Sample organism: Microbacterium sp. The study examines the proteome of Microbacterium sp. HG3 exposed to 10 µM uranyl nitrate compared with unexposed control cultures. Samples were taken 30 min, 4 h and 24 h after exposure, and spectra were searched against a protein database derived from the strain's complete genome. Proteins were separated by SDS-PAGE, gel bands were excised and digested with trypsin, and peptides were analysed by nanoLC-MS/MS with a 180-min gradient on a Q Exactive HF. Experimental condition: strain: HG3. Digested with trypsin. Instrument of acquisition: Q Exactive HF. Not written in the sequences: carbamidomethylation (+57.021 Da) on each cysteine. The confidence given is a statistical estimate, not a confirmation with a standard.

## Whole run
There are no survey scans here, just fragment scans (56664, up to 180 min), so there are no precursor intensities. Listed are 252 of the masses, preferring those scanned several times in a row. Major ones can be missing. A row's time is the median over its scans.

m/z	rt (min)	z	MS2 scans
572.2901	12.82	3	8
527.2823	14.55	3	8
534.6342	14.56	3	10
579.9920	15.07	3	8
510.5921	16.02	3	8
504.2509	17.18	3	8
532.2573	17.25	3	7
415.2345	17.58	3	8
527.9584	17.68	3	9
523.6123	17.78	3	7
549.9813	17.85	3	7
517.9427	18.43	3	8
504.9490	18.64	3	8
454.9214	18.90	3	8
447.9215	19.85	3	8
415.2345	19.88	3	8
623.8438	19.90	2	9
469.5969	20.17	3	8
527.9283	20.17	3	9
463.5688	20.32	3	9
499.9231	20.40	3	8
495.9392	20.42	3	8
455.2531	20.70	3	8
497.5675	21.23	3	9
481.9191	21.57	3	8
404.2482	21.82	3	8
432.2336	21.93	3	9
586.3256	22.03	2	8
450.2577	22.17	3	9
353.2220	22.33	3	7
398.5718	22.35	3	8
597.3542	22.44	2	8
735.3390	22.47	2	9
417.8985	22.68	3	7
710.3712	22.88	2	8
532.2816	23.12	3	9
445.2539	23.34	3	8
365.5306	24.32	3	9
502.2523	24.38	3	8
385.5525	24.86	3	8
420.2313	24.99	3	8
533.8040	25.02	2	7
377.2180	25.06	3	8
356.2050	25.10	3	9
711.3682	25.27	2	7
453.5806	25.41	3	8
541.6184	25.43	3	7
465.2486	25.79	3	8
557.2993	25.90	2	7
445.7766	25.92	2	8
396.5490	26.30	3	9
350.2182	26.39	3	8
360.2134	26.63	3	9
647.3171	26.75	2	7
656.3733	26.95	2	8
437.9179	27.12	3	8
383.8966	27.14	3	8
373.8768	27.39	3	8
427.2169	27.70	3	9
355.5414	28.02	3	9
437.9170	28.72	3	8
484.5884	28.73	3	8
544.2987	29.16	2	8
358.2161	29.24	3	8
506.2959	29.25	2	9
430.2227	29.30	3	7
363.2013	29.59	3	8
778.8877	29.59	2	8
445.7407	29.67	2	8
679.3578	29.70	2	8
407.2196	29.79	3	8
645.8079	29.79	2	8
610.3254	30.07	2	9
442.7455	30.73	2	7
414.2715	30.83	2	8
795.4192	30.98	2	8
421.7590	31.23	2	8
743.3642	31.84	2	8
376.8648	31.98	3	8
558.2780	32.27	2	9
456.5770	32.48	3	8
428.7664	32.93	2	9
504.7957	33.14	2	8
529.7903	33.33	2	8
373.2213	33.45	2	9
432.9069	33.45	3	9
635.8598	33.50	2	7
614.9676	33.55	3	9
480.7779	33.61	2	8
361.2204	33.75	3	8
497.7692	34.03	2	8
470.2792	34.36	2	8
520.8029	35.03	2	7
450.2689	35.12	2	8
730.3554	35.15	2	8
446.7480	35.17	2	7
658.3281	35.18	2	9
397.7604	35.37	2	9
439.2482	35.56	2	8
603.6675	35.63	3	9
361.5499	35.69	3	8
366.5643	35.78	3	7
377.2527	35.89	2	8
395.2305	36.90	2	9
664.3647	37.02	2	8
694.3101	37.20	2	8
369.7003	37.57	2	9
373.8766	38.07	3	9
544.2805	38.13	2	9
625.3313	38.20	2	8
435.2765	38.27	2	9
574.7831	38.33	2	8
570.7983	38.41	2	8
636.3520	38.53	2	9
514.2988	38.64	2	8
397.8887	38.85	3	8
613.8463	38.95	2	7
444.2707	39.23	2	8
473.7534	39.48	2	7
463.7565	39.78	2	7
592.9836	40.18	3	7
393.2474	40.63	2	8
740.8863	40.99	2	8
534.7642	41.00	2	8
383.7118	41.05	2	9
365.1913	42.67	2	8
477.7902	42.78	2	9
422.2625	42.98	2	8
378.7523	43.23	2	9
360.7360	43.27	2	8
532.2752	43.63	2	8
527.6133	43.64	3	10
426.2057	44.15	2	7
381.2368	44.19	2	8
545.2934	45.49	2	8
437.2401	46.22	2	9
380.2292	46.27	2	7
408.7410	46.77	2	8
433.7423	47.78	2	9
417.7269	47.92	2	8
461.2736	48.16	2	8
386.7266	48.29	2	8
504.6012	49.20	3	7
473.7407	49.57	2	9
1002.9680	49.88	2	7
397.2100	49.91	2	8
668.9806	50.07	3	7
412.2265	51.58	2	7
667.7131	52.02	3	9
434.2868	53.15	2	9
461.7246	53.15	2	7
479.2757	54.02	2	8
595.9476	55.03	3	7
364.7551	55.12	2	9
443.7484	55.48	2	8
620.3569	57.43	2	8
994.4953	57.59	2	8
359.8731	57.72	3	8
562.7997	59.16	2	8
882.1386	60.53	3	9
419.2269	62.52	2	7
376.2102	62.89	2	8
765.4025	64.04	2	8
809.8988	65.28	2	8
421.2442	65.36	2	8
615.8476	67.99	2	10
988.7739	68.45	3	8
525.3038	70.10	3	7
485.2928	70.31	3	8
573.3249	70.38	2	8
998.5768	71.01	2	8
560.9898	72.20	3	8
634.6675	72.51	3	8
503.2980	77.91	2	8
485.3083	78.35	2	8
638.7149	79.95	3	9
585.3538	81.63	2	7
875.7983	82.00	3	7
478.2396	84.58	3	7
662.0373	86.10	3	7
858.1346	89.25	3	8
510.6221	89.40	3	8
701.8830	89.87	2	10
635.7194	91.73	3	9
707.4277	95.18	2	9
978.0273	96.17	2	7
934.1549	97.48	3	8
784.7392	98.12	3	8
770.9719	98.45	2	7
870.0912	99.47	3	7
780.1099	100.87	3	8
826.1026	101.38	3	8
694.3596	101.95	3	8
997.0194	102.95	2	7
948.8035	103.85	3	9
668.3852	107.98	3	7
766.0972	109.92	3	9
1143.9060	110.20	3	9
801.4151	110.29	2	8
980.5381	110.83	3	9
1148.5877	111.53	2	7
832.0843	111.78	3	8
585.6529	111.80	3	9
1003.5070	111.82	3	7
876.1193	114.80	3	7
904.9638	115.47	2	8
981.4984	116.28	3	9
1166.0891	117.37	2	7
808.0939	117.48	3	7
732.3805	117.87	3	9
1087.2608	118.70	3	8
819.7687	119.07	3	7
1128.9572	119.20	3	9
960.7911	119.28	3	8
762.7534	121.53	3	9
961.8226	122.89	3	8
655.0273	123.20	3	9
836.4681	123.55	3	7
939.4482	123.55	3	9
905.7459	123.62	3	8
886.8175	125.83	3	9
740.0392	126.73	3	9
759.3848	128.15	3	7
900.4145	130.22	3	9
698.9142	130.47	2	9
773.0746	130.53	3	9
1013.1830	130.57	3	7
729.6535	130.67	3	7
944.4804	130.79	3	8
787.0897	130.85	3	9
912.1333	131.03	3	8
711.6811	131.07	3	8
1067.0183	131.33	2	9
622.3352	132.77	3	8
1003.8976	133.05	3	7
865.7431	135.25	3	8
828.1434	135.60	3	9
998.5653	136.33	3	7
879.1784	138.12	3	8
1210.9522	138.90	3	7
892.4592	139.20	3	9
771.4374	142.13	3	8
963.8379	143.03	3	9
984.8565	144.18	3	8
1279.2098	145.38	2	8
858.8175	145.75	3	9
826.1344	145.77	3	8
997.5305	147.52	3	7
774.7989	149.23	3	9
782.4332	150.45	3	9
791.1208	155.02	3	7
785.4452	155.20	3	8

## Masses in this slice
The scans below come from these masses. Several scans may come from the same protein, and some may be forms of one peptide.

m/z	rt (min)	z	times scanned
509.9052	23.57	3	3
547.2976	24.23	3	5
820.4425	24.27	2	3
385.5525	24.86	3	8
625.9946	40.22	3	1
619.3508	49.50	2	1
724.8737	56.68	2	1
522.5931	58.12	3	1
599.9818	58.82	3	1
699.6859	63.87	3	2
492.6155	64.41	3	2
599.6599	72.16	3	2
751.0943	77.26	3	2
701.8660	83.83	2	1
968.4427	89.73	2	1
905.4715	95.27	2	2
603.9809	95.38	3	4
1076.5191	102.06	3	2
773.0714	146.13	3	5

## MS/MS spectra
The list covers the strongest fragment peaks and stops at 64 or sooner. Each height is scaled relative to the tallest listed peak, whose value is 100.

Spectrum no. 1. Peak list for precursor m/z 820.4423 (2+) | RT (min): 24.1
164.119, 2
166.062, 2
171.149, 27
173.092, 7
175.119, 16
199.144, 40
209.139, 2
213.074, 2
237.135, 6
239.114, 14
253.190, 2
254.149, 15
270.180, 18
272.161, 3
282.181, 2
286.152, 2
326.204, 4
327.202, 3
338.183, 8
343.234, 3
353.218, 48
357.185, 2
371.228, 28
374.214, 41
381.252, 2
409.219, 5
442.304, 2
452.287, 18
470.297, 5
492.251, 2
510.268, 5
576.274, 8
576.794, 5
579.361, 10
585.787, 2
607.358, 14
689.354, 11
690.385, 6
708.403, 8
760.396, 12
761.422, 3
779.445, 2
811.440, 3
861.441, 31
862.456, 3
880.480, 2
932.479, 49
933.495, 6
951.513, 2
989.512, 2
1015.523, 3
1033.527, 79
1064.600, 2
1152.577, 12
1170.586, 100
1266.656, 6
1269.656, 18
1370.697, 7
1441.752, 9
Annotation: 175.12 [y1] | 374.21 [y3] | 576.27 [y5] | 689.35 [y6] | 760.40 [y7] | 861.44 [y8] | 932.48 [y9] | 1033.53 [y10] | 1170.59 [y11] | 585.79 [y11++] | 1269.66 [y12] | 1370.70 [y13] | 1441.75 [y14] | 199.14 [b2] | 270.18 [b3] | 371.23 [b4] | 470.30 [b5] | 607.36 [b6] | 708.40 [b7] | 779.45 [b8] | 880.48 [b9] | 951.51 [b10] | 1064.60 [b11] | 1266.66 [b13] | 286.15 [y2-NH3] | 357.19 [y3-NH3] | 1015.52 [y10-H2O] | 1152.58 [y11-H2O] | 576.79 [y11-H2O++] | 353.22 [b4-H2O] | 452.29 [b5-H2O] | 690.39 [b7-H2O] | 761.42 [b8-H2O] | 171.15 [a2] | 343.23 [a4] | 442.30 [a5] | 579.36 [a6] | 811.44 [parent-H2O++] | 173.09 [internal AT] | 209.14 [internal VH-CO] | 237.14 [internal VH] | 239.11 [internal HT] | 254.15 [internal VAT-H2O] | 272.16 [internal VAT] | 338.18 [internal TVH] | 409.22 [internal ATVH]
Potential peptides:
1) VVATVHTATALSDAQR (very strong, 99%)

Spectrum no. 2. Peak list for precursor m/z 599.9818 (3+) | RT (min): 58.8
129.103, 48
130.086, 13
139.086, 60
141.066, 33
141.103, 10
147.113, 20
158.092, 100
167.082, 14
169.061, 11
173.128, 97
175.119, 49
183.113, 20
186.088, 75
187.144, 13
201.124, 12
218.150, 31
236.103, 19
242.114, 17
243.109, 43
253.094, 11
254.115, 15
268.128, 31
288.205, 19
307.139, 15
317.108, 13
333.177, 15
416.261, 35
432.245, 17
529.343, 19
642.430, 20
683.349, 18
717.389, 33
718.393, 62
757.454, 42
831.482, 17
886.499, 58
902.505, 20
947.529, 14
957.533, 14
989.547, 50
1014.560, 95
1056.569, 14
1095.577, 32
Annotation: nothing assigned
Potential peptides: none found

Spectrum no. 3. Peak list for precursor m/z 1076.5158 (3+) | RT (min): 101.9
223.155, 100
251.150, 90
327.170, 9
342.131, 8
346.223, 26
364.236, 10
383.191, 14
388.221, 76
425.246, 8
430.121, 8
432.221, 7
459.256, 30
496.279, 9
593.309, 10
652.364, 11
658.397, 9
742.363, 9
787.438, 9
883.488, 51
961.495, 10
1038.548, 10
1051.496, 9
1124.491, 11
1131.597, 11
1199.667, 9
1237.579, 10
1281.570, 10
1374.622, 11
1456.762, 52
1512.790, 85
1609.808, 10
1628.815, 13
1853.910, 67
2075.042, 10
Annotation: 432.22 [y3] | 658.40 [y5] | 787.44 [y6] | 1199.67 [y10] | 1512.79 [y13] | 1853.91 [y16] | 251.15 [b2] | 364.24 [b3] | 593.31 [b5] | 1051.50 [b9] | 1237.58 [b10] | 1374.62 [b11] | 1609.81 [y14-H2O] | 346.22 [b3-H2O] | 223.16 [a2] | 342.13 [internal PED]
Potential peptides:
1) HIINDQGSWWHPEDPSEEAIVELLQER (strong, 90%)

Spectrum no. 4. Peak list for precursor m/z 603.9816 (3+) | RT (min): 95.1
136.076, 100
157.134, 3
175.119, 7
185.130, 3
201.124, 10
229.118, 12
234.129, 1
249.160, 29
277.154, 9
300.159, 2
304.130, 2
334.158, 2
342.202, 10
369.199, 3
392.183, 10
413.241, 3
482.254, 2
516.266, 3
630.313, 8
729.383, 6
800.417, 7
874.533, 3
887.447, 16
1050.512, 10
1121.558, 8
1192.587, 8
Annotation: 175.12 [y1] | 369.20 [y3] | 516.27 [y4] | 630.31 [y5] | 729.38 [y6] | 800.42 [y7] | 887.45 [y8] | 1050.51 [y9] | 1121.56 [y10] | 1192.59 [y11] | 277.15 [b2] | 392.18 [b3] | 249.16 [a2] | 157.13 [internal LA-CO] | 185.13 [internal LA] | 201.12 [internal LD-CO] | 229.12 [internal LD] | 342.20 [internal LDL] | 413.24 [internal DLLA] | 136.08 [imm. Y]
Potential peptides:
1) YLDLLAAYSAVNFGHR (very strong, 99%)

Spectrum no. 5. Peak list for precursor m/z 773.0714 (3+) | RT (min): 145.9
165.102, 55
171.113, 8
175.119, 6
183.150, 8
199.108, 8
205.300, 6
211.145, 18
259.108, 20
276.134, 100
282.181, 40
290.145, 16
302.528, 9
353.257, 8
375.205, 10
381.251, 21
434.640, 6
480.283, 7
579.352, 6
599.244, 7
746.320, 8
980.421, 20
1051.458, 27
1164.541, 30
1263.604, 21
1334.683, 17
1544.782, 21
Annotation: 175.12 [y1] | 290.15 [y2] | 746.32 [y6] | 980.42 [y8] | 1051.46 [y9] | 1164.54 [y10] | 1263.60 [y11] | 1544.78 [y14] | 276.13 [b2] | 375.21 [b3] | 259.11 [b2-NH3] | 171.11 [internal AV] | 183.15 [internal LP-CO] | 199.11 [internal PT] | 211.15 [internal LP] | 282.18 [internal PLA] | 381.25 [internal PLAV] | 480.28 [internal PTPLA] | 579.35 [internal PTPLAV]
Potential peptides:
1) FQVSLPTPLAVIASFFHGDDR (very strong, 99%)

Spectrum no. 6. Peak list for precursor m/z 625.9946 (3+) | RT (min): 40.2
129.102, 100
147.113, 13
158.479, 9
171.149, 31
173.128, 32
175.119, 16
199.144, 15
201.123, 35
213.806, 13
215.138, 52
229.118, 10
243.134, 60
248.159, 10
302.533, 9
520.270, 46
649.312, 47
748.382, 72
Annotation: 147.11 [y1] | 248.16 [y2] | 520.27 [y5] | 649.31 [y6] | 748.38 [y7] | 243.13 [b2] | 129.10 [y1-H2O] | 215.14 [a2] | 171.15 [internal VV-CO] | 173.13 [internal TV-CO] | 199.14 [internal VV] | 201.12 [internal TV] | 229.12 [internal EV]
Potential peptides:
1) LEVKPMTETVVEANSTK (strong, 90%)

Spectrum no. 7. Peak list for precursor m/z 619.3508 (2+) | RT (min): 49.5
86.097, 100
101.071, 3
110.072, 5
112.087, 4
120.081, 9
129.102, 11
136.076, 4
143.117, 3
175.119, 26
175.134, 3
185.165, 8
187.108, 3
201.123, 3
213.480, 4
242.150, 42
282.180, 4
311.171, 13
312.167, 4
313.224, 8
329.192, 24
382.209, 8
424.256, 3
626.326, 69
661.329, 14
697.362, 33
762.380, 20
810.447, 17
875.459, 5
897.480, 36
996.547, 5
Annotation: 175.12 [y1] | 329.19 [y3] | 626.33 [y6] | 697.36 [y7] | 810.45 [y8] | 897.48 [y9] | 996.55 [y10] | 242.15 [b3] | 312.17 [y3-NH3] | 101.07 [a2] | 187.11 [internal VS] | 201.12 [internal SL] | 282.18 [internal LAP] | 86.10 [imm. L/I] | 112.09 [imm. R-NH3]
Potential peptides:
1) AGIVSLAPAEPGR (very strong, 99%)

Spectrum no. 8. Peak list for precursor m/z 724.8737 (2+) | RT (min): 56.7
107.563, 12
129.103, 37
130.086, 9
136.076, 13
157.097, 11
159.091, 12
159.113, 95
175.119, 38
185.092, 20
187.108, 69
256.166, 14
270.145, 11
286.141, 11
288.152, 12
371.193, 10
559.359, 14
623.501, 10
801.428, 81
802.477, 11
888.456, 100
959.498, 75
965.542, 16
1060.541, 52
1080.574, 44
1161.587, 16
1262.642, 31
Annotation: 175.12 [y1] | 801.43 [y6] | 888.46 [y7] | 959.50 [y8] | 1060.54 [y9] | 1161.59 [y10] | 1262.64 [y11] | 187.11 [b2] | 288.15 [b3] | 270.15 [b3-H2O] | 371.19 [b4-H2O] | 159.11 [a2] | 185.09 [internal SP] | 286.14 [internal SPT] | 159.09 [imm. W]
Potential peptides:
1) SVTTTASPTELWR (very strong, 99%)
Probable second peptide in the scan: VGVIDYKDVATLR/2 at m/z 724.91, with 157.10 [b2] | 256.17 [b3] | 559.36 [y5] | 802.48 [y7] | 965.54 [y8] | 1080.57 [y9]

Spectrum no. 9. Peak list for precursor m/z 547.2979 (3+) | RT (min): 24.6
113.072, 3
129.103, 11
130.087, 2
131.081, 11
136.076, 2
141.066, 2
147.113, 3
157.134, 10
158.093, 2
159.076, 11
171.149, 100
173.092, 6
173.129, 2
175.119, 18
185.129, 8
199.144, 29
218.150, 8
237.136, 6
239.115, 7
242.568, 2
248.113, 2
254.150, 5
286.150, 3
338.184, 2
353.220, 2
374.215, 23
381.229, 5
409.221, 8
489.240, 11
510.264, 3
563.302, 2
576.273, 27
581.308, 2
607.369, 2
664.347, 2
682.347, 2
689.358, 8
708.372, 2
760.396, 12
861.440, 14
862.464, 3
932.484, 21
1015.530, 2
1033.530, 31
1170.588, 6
The same neutral mass as scan 1, at another charge. Recurring here: scan 1's y3, y5, y6, y7, y8, y9, y10 and y11.
Annotation: 175.12 [y1] | 374.22 [y3] | 489.24 [y4] | 576.27 [y5] | 689.36 [y6] | 760.40 [y7] | 861.44 [y8] | 932.48 [y9] | 1033.53 [y10] | 1170.59 [y11] | 199.14 [b2] | 158.09 [y1-NH3] | 286.15 [y2-NH3] | 353.22 [b4-H2O] | 171.15 [a2] | 157.13 [internal AL-CO] | 173.09 [internal AT] | 185.13 [internal AL] | 237.14 [internal VH] | 239.12 [internal HT] | 338.18 [internal TVH] | 409.22 [internal ATVH]
Potential peptides:
1) VVATVHTATALSDAQR (very strong, 99%)

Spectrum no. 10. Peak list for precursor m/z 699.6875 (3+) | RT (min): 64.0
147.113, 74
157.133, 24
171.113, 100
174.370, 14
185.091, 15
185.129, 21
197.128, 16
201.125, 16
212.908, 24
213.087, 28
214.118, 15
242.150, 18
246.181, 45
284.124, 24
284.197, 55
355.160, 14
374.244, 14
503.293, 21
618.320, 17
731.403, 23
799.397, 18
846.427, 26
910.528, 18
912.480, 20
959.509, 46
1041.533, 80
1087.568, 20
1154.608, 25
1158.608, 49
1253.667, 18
Annotation: 147.11 [y1] | 374.24 [y3] | 503.29 [y4] | 618.32 [y5] | 731.40 [y6] | 846.43 [y7] | 959.51 [y8] | 1087.57 [y9] | 1158.61 [y10] | 171.11 [b2] | 284.20 [b3] | 157.13 [internal LA-CO] | 185.09 [internal DP-CO] | 185.13 [internal LA] | 213.09 [internal DP] | 214.12 [internal AAA] | 242.15 [internal QL] | 284.12 [internal PDA] | 355.16 [internal PDAA]
Potential peptides:
1) LGLADDPDAAAQLDLDEARK (moderate, 70%)
2) LGLADDPDAAAQIDLDEARK (very weak, 30%)

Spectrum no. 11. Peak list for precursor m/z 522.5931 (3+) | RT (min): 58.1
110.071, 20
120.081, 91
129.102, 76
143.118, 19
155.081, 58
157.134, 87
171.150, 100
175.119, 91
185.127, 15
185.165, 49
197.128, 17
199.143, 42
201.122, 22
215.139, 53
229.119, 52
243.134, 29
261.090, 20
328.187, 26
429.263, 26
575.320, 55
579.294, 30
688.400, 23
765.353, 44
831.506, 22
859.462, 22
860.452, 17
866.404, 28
Annotation: 175.12 [y1] | 579.29 [y4] | 765.35 [y6] | 866.40 [y7] | 199.14 [b2] | 328.19 [b3] | 171.15 [a2] | 120.08 [imm. F]
Potential peptides:
1) VVEMLQTGEFQER (very strong, 99%)

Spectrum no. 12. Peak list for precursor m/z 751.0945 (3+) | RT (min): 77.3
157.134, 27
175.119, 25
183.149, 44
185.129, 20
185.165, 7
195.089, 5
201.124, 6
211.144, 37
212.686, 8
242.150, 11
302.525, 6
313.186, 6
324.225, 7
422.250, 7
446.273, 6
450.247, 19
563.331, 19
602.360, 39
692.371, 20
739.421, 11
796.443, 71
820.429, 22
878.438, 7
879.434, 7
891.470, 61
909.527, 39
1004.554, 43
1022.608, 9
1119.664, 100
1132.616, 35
Annotation: 175.12 [y1] | 446.27 [y4] | 602.36 [y6] | 739.42 [y7] | 796.44 [y8] | 909.53 [y9] | 1022.61 [y10] | 1119.66 [y11] | 185.13 [b2] | 242.15 [b3] | 313.19 [b4] | 450.25 [b5] | 563.33 [b6] | 692.37 [b7] | 820.43 [b8] | 891.47 [b9] | 1004.55 [b10] | 1132.62 [b11] | 157.13 [a2] | 422.25 [a5] | 183.15 [internal PL-CO] | 195.09 [internal GH] | 201.12 [internal VT] | 211.14 [internal PL]
Potential peptides:
1) ALGAHLEQALQPLIGHGVTAVR (very strong, 99%)

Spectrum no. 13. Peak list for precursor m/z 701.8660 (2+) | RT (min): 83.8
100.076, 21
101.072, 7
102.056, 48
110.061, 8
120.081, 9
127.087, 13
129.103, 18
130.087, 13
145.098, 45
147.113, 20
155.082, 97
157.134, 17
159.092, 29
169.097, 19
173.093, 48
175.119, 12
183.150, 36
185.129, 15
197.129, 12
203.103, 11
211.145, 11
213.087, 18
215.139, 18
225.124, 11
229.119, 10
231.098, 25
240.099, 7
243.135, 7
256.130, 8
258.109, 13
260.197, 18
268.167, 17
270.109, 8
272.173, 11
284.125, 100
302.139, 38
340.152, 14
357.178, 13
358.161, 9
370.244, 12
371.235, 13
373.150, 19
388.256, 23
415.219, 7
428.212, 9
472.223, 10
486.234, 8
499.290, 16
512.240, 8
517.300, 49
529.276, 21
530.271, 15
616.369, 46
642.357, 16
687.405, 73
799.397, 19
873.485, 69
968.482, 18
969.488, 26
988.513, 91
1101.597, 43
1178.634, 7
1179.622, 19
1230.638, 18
Annotation: 147.11 [y1] | 260.20 [y2] | 388.26 [y3] | 517.30 [y4] | 616.37 [y5] | 687.41 [y6] | 873.49 [y7] | 988.51 [y8] | 1101.60 [y9] | 1230.64 [y10] | 173.09 [b2] | 302.14 [b3] | 415.22 [b4] | 129.10 [y1-H2O] | 130.09 [y1-NH3] | 370.24 [y3-H2O] | 499.29 [y4-H2O] | 155.08 [b2-H2O] | 284.13 [b3-H2O] | 512.24 [b5-H2O] | 145.10 [a2] | 203.10 [internal TE-CO] | 213.09 [internal TE-H2O] | 215.14 [internal EL-CO] | 225.12 [internal EL-H2O] | 229.12 [internal LD] | 231.10 [internal TE] | 240.10 [internal EQ-H2O] | 243.14 [internal EL] | 258.11 [internal EQ] | 340.15 [internal ELD-H2O] | 357.18 [internal VEQ] | 358.16 [internal ELD] | 373.15 [internal DWA] | 428.21 [internal AVEQ] | 472.22 [internal DWAV] | 486.23 [internal LDWA] | 101.07 [imm. Q] | 102.06 [imm. E] | 159.09 [imm. W]
Potential peptides:
1) ATELDWAVEQLK (strong, 90%)
2) ATEIDWAVEQLK (very weak, 5%)

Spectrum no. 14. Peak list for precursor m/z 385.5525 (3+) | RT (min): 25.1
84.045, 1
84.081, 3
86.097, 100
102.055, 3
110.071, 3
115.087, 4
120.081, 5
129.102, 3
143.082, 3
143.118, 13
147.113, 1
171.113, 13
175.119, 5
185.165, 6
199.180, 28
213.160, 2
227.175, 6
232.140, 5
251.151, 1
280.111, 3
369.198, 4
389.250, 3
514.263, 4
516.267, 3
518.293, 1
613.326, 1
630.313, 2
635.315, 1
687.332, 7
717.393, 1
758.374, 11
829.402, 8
Annotation: 175.12 [y1] | 232.14 [y2] | 369.20 [y3] | 516.27 [y4] | 630.31 [y5] | 687.33 [y6] | 758.37 [y7] | 829.40 [y8] | 227.18 [b2] | 199.18 [a2] | 115.09 [internal AA-CO] | 143.08 [internal AA] | 143.12 [internal VA-CO] | 171.11 [internal VA] | 185.17 [internal IV-CO] | 213.16 [internal IV] | 86.10 [imm. L/I] | 110.07 [imm. H] | 120.08 [imm. F]
Potential peptides:
1) IIVAAGNFHGR (very strong, 99%)

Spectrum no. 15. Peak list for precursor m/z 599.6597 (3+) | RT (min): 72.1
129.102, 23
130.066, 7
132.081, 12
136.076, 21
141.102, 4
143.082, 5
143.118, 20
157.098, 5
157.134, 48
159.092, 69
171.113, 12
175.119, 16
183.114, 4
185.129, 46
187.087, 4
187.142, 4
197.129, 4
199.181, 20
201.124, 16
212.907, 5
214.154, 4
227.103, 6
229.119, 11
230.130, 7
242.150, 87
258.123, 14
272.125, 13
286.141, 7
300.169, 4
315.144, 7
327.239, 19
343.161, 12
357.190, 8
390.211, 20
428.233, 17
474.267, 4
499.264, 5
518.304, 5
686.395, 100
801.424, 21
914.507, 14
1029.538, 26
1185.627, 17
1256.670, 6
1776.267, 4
Annotation: 175.12 [y1] | 390.21 [y4] | 518.30 [y5] | 686.40 [y7] | 801.42 [y8] | 914.51 [y9] | 1029.54 [y10] | 1185.63 [y12] | 1256.67 [y13] | 185.13 [b2] | 242.15 [b3] | 157.13 [a2] | 214.15 [a3] | 129.10 [internal GV-CO] | 143.12 [internal GL-CO] | 157.10 [internal GV] | 171.11 [internal GL] | 201.12 [internal DI-CO] | 229.12 [internal DI] | 230.13 [internal WA-CO] | 258.12 [internal WA] | 272.13 [internal GVD] | 300.17 [internal LW] | 315.14 [internal WAG] | 343.16 [internal AGVD] | 357.19 [internal GLW] | 428.23 [internal AGLW] | 159.09 [imm. W]
Potential peptides:
1) IAGLWAGVDIDPAKGTGR (very strong, 99%)

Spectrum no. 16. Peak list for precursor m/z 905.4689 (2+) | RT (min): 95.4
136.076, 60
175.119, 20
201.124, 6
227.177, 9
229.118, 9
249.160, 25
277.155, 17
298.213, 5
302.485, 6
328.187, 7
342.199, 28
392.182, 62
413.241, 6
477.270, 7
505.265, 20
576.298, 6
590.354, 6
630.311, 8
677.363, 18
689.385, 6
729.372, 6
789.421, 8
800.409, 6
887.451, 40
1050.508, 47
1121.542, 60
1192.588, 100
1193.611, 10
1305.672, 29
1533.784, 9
Same neutral mass as scan 4, at another charge and at about the same time. Recurring here: scan 4's y1, y5, y6, y7, y8, y9, y10 and y11.
Annotation: 175.12 [y1] | 630.31 [y5] | 729.37 [y6] | 800.41 [y7] | 887.45 [y8] | 1050.51 [y9] | 1121.54 [y10] | 1192.59 [y11] | 1305.67 [y12] | 1533.78 [y14] | 277.16 [b2] | 392.18 [b3] | 505.27 [b4] | 689.39 [b6] | 249.16 [a2] | 477.27 [a4] | 201.12 [internal LD-CO] | 227.18 [internal LL] | 229.12 [internal LD] | 298.21 [internal LLA] | 413.24 [internal DLLA] | 136.08 [imm. Y]
Potential peptides:
1) YLDLLAAYSAVNFGHR (very strong, 99%)

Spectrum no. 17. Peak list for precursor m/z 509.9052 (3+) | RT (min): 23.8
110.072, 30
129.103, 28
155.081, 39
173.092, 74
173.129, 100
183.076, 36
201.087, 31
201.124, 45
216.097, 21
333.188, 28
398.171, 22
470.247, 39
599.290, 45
Annotation: 333.19 [y3] | 470.25 [y4] | 599.29 [y5] | 201.09 [b2] | 183.08 [b2-H2O] | 398.17 [b5-H2O] | 173.09 [a2] | 173.13 [internal SL-CO] | 201.12 [internal SL] | 216.10 [internal GAS] | 110.07 [imm. H]
Potential peptides:
1) EAGASLDDAVEHGTR (strong, 90%)

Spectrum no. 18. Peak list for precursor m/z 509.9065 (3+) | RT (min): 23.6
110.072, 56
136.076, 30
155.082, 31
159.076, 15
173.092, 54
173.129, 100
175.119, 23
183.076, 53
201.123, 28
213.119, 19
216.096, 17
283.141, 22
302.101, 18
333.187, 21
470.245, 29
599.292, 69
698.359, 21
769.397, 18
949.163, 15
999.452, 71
Same precursor as scan 17 and at about the same time. The peaks in common include that scan's y3, y4 and y5.
Annotation: 175.12 [y1] | 333.19 [y3] | 470.25 [y4] | 599.29 [y5] | 698.36 [y6] | 769.40 [y7] | 999.45 [y9] | 183.08 [b2-H2O] | 173.09 [a2] | 159.08 [internal AS] | 173.13 [internal SL-CO] | 201.12 [internal SL] | 302.10 [internal DDA] | 110.07 [imm. H]
Potential peptides:
1) EAGASLDDAVEHGTR (very strong, 99%)

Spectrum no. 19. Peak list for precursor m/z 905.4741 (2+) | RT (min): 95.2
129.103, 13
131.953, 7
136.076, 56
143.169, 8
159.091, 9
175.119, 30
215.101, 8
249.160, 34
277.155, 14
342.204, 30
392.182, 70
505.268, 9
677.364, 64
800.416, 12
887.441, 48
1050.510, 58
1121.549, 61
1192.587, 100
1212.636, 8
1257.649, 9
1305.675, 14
Same precursor as scan 16 and at about the same time. Recurring here: scan 16's b4, y1, y7, y8, y9, y10, y11 and y12.
Annotation: 175.12 [y1] | 800.42 [y7] | 887.44 [y8] | 1050.51 [y9] | 1121.55 [y10] | 1192.59 [y11] | 1305.68 [y12] | 277.16 [b2] | 392.18 [b3] | 505.27 [b4] | 249.16 [a2] | 342.20 [internal LDL] | 136.08 [imm. Y]
Potential peptides:
1) YLDLLAAYSAVNFGHR (strong, 90%)

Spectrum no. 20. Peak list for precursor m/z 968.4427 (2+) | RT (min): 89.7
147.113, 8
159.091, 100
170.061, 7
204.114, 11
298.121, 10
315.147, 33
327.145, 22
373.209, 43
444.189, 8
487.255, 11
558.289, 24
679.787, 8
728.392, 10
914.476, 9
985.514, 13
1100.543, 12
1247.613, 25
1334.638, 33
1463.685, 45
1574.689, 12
Annotation: 147.11 [y1] | 373.21 [y3] | 487.26 [y4] | 558.29 [y5] | 728.39 [y7] | 914.48 [y8] | 985.51 [y9] | 1100.54 [y10] | 1247.61 [y11] | 1334.64 [y12] | 1463.69 [y13] | 327.15 [b3-H2O] | 315.15 [internal WQ] | 444.19 [internal WQE] | 159.09 [imm. W]
Potential peptides:
1) ASWQESFDAWAVANPEK (strong, 90%)

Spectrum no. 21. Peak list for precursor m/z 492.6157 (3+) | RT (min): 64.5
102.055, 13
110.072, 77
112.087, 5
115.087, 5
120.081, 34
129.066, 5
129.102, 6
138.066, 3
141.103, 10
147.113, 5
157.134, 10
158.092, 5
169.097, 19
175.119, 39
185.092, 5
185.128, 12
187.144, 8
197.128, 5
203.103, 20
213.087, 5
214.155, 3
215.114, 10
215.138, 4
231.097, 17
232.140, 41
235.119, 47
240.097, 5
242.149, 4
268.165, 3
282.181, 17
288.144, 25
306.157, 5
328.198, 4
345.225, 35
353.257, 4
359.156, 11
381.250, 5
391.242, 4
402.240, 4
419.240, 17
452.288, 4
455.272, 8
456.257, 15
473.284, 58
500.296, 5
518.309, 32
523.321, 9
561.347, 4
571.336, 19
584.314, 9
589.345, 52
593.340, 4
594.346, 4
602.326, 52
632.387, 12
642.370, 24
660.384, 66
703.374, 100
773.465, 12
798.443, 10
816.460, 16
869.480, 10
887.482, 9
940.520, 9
Annotation: 175.12 [y1] | 232.14 [y2] | 345.23 [y3] | 473.28 [y4] | 602.33 [y5] | 703.37 [y6] | 816.46 [y7] | 235.12 [b2] | 306.16 [b3] | 419.24 [b4] | 518.31 [b5] | 589.35 [b6] | 660.38 [b7] | 773.47 [b8] | 158.09 [y1-NH3] | 215.11 [y2-NH3] | 328.20 [y3-NH3] | 455.27 [y4-H2O] | 456.26 [y4-NH3] | 584.31 [y5-H2O] | 798.44 [y7-H2O] | 869.48 [y8-H2O] | 940.52 [y9-H2O] | 288.14 [b3-H2O] | 500.30 [b5-H2O] | 571.34 [b6-H2O] | 642.37 [b7-H2O] | 391.24 [a4] | 561.35 [a6] | 632.39 [a7] | 141.10 [internal PA-CO] | 157.13 [internal AL-CO] | 169.10 [internal PA] | 185.13 [internal AL] | 187.14 [internal LT-CO] | 197.13 [internal LT-H2O] | 203.10 [internal TE-CO] | 213.09 [internal TE-H2O] | 214.16 [internal QL-CO] | 215.14 [internal LT] | 231.10 [internal TE] | 242.15 [internal QL] | 282.18 [internal PAL] | 359.16 [internal TEQ] | 381.25 [internal PALV] | 452.29 [internal PALVA] | 523.32 [internal PALVAA] | 102.06 [imm. E] | 110.07 [imm. H] | 112.09 [imm. R-NH3]
Potential peptides:
1) HPALVAALTEQLGR (very strong, 99%)

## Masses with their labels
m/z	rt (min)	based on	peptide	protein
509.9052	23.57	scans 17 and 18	EAGASLDDAVEHGTR	-
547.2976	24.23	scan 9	VVATVHTATALSDAQR	-
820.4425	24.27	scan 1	VVATVHTATALSDAQR	-
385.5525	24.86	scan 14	IIVAAGNFHGR	rocD
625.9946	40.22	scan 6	LEVKPMTETVVEANSTK	-
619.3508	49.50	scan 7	AGIVSLAPAEPGR	-
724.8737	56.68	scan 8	SVTTTASPTELWR	-
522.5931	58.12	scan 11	VVEMLQTGEFQER	rocD
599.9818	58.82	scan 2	unlabelled	-
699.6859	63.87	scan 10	LGLADDPDAAAQLDLDEARK (I or L uncertain)	DUF1844 domain-containing protein (A0A4Y4B391)
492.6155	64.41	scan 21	HPALVAALTEQLGR	rocD
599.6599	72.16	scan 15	IAGLWAGVDIDPAKGTGR	rocD
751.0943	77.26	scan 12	ALGAHLEQALQPLIGHGVTAVR	rocD
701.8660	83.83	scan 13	ATELDWAVEQLK	rocD
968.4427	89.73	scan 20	ASWQESFDAWAVANPEK	-
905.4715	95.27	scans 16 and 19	YLDLLAAYSAVNFGHR	rocD
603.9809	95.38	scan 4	YLDLLAAYSAVNFGHR	rocD
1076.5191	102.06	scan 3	HIINDQGSWWHPEDPSEEAIVELLQER	-
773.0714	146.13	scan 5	FQVSLPTPLAVIASFFHGDDR	-

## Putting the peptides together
- Scans 4, 11, 12, 13, 14, 15, 16, 19 and 21: 7 peptides of ornithine aminotransferase (rocD, A0AAJ5VAC7, Microbacterium maritypicum). These scans cover residues 43-72, 135-145, 300-312, 315-354 and 385-396 of its 401 residues.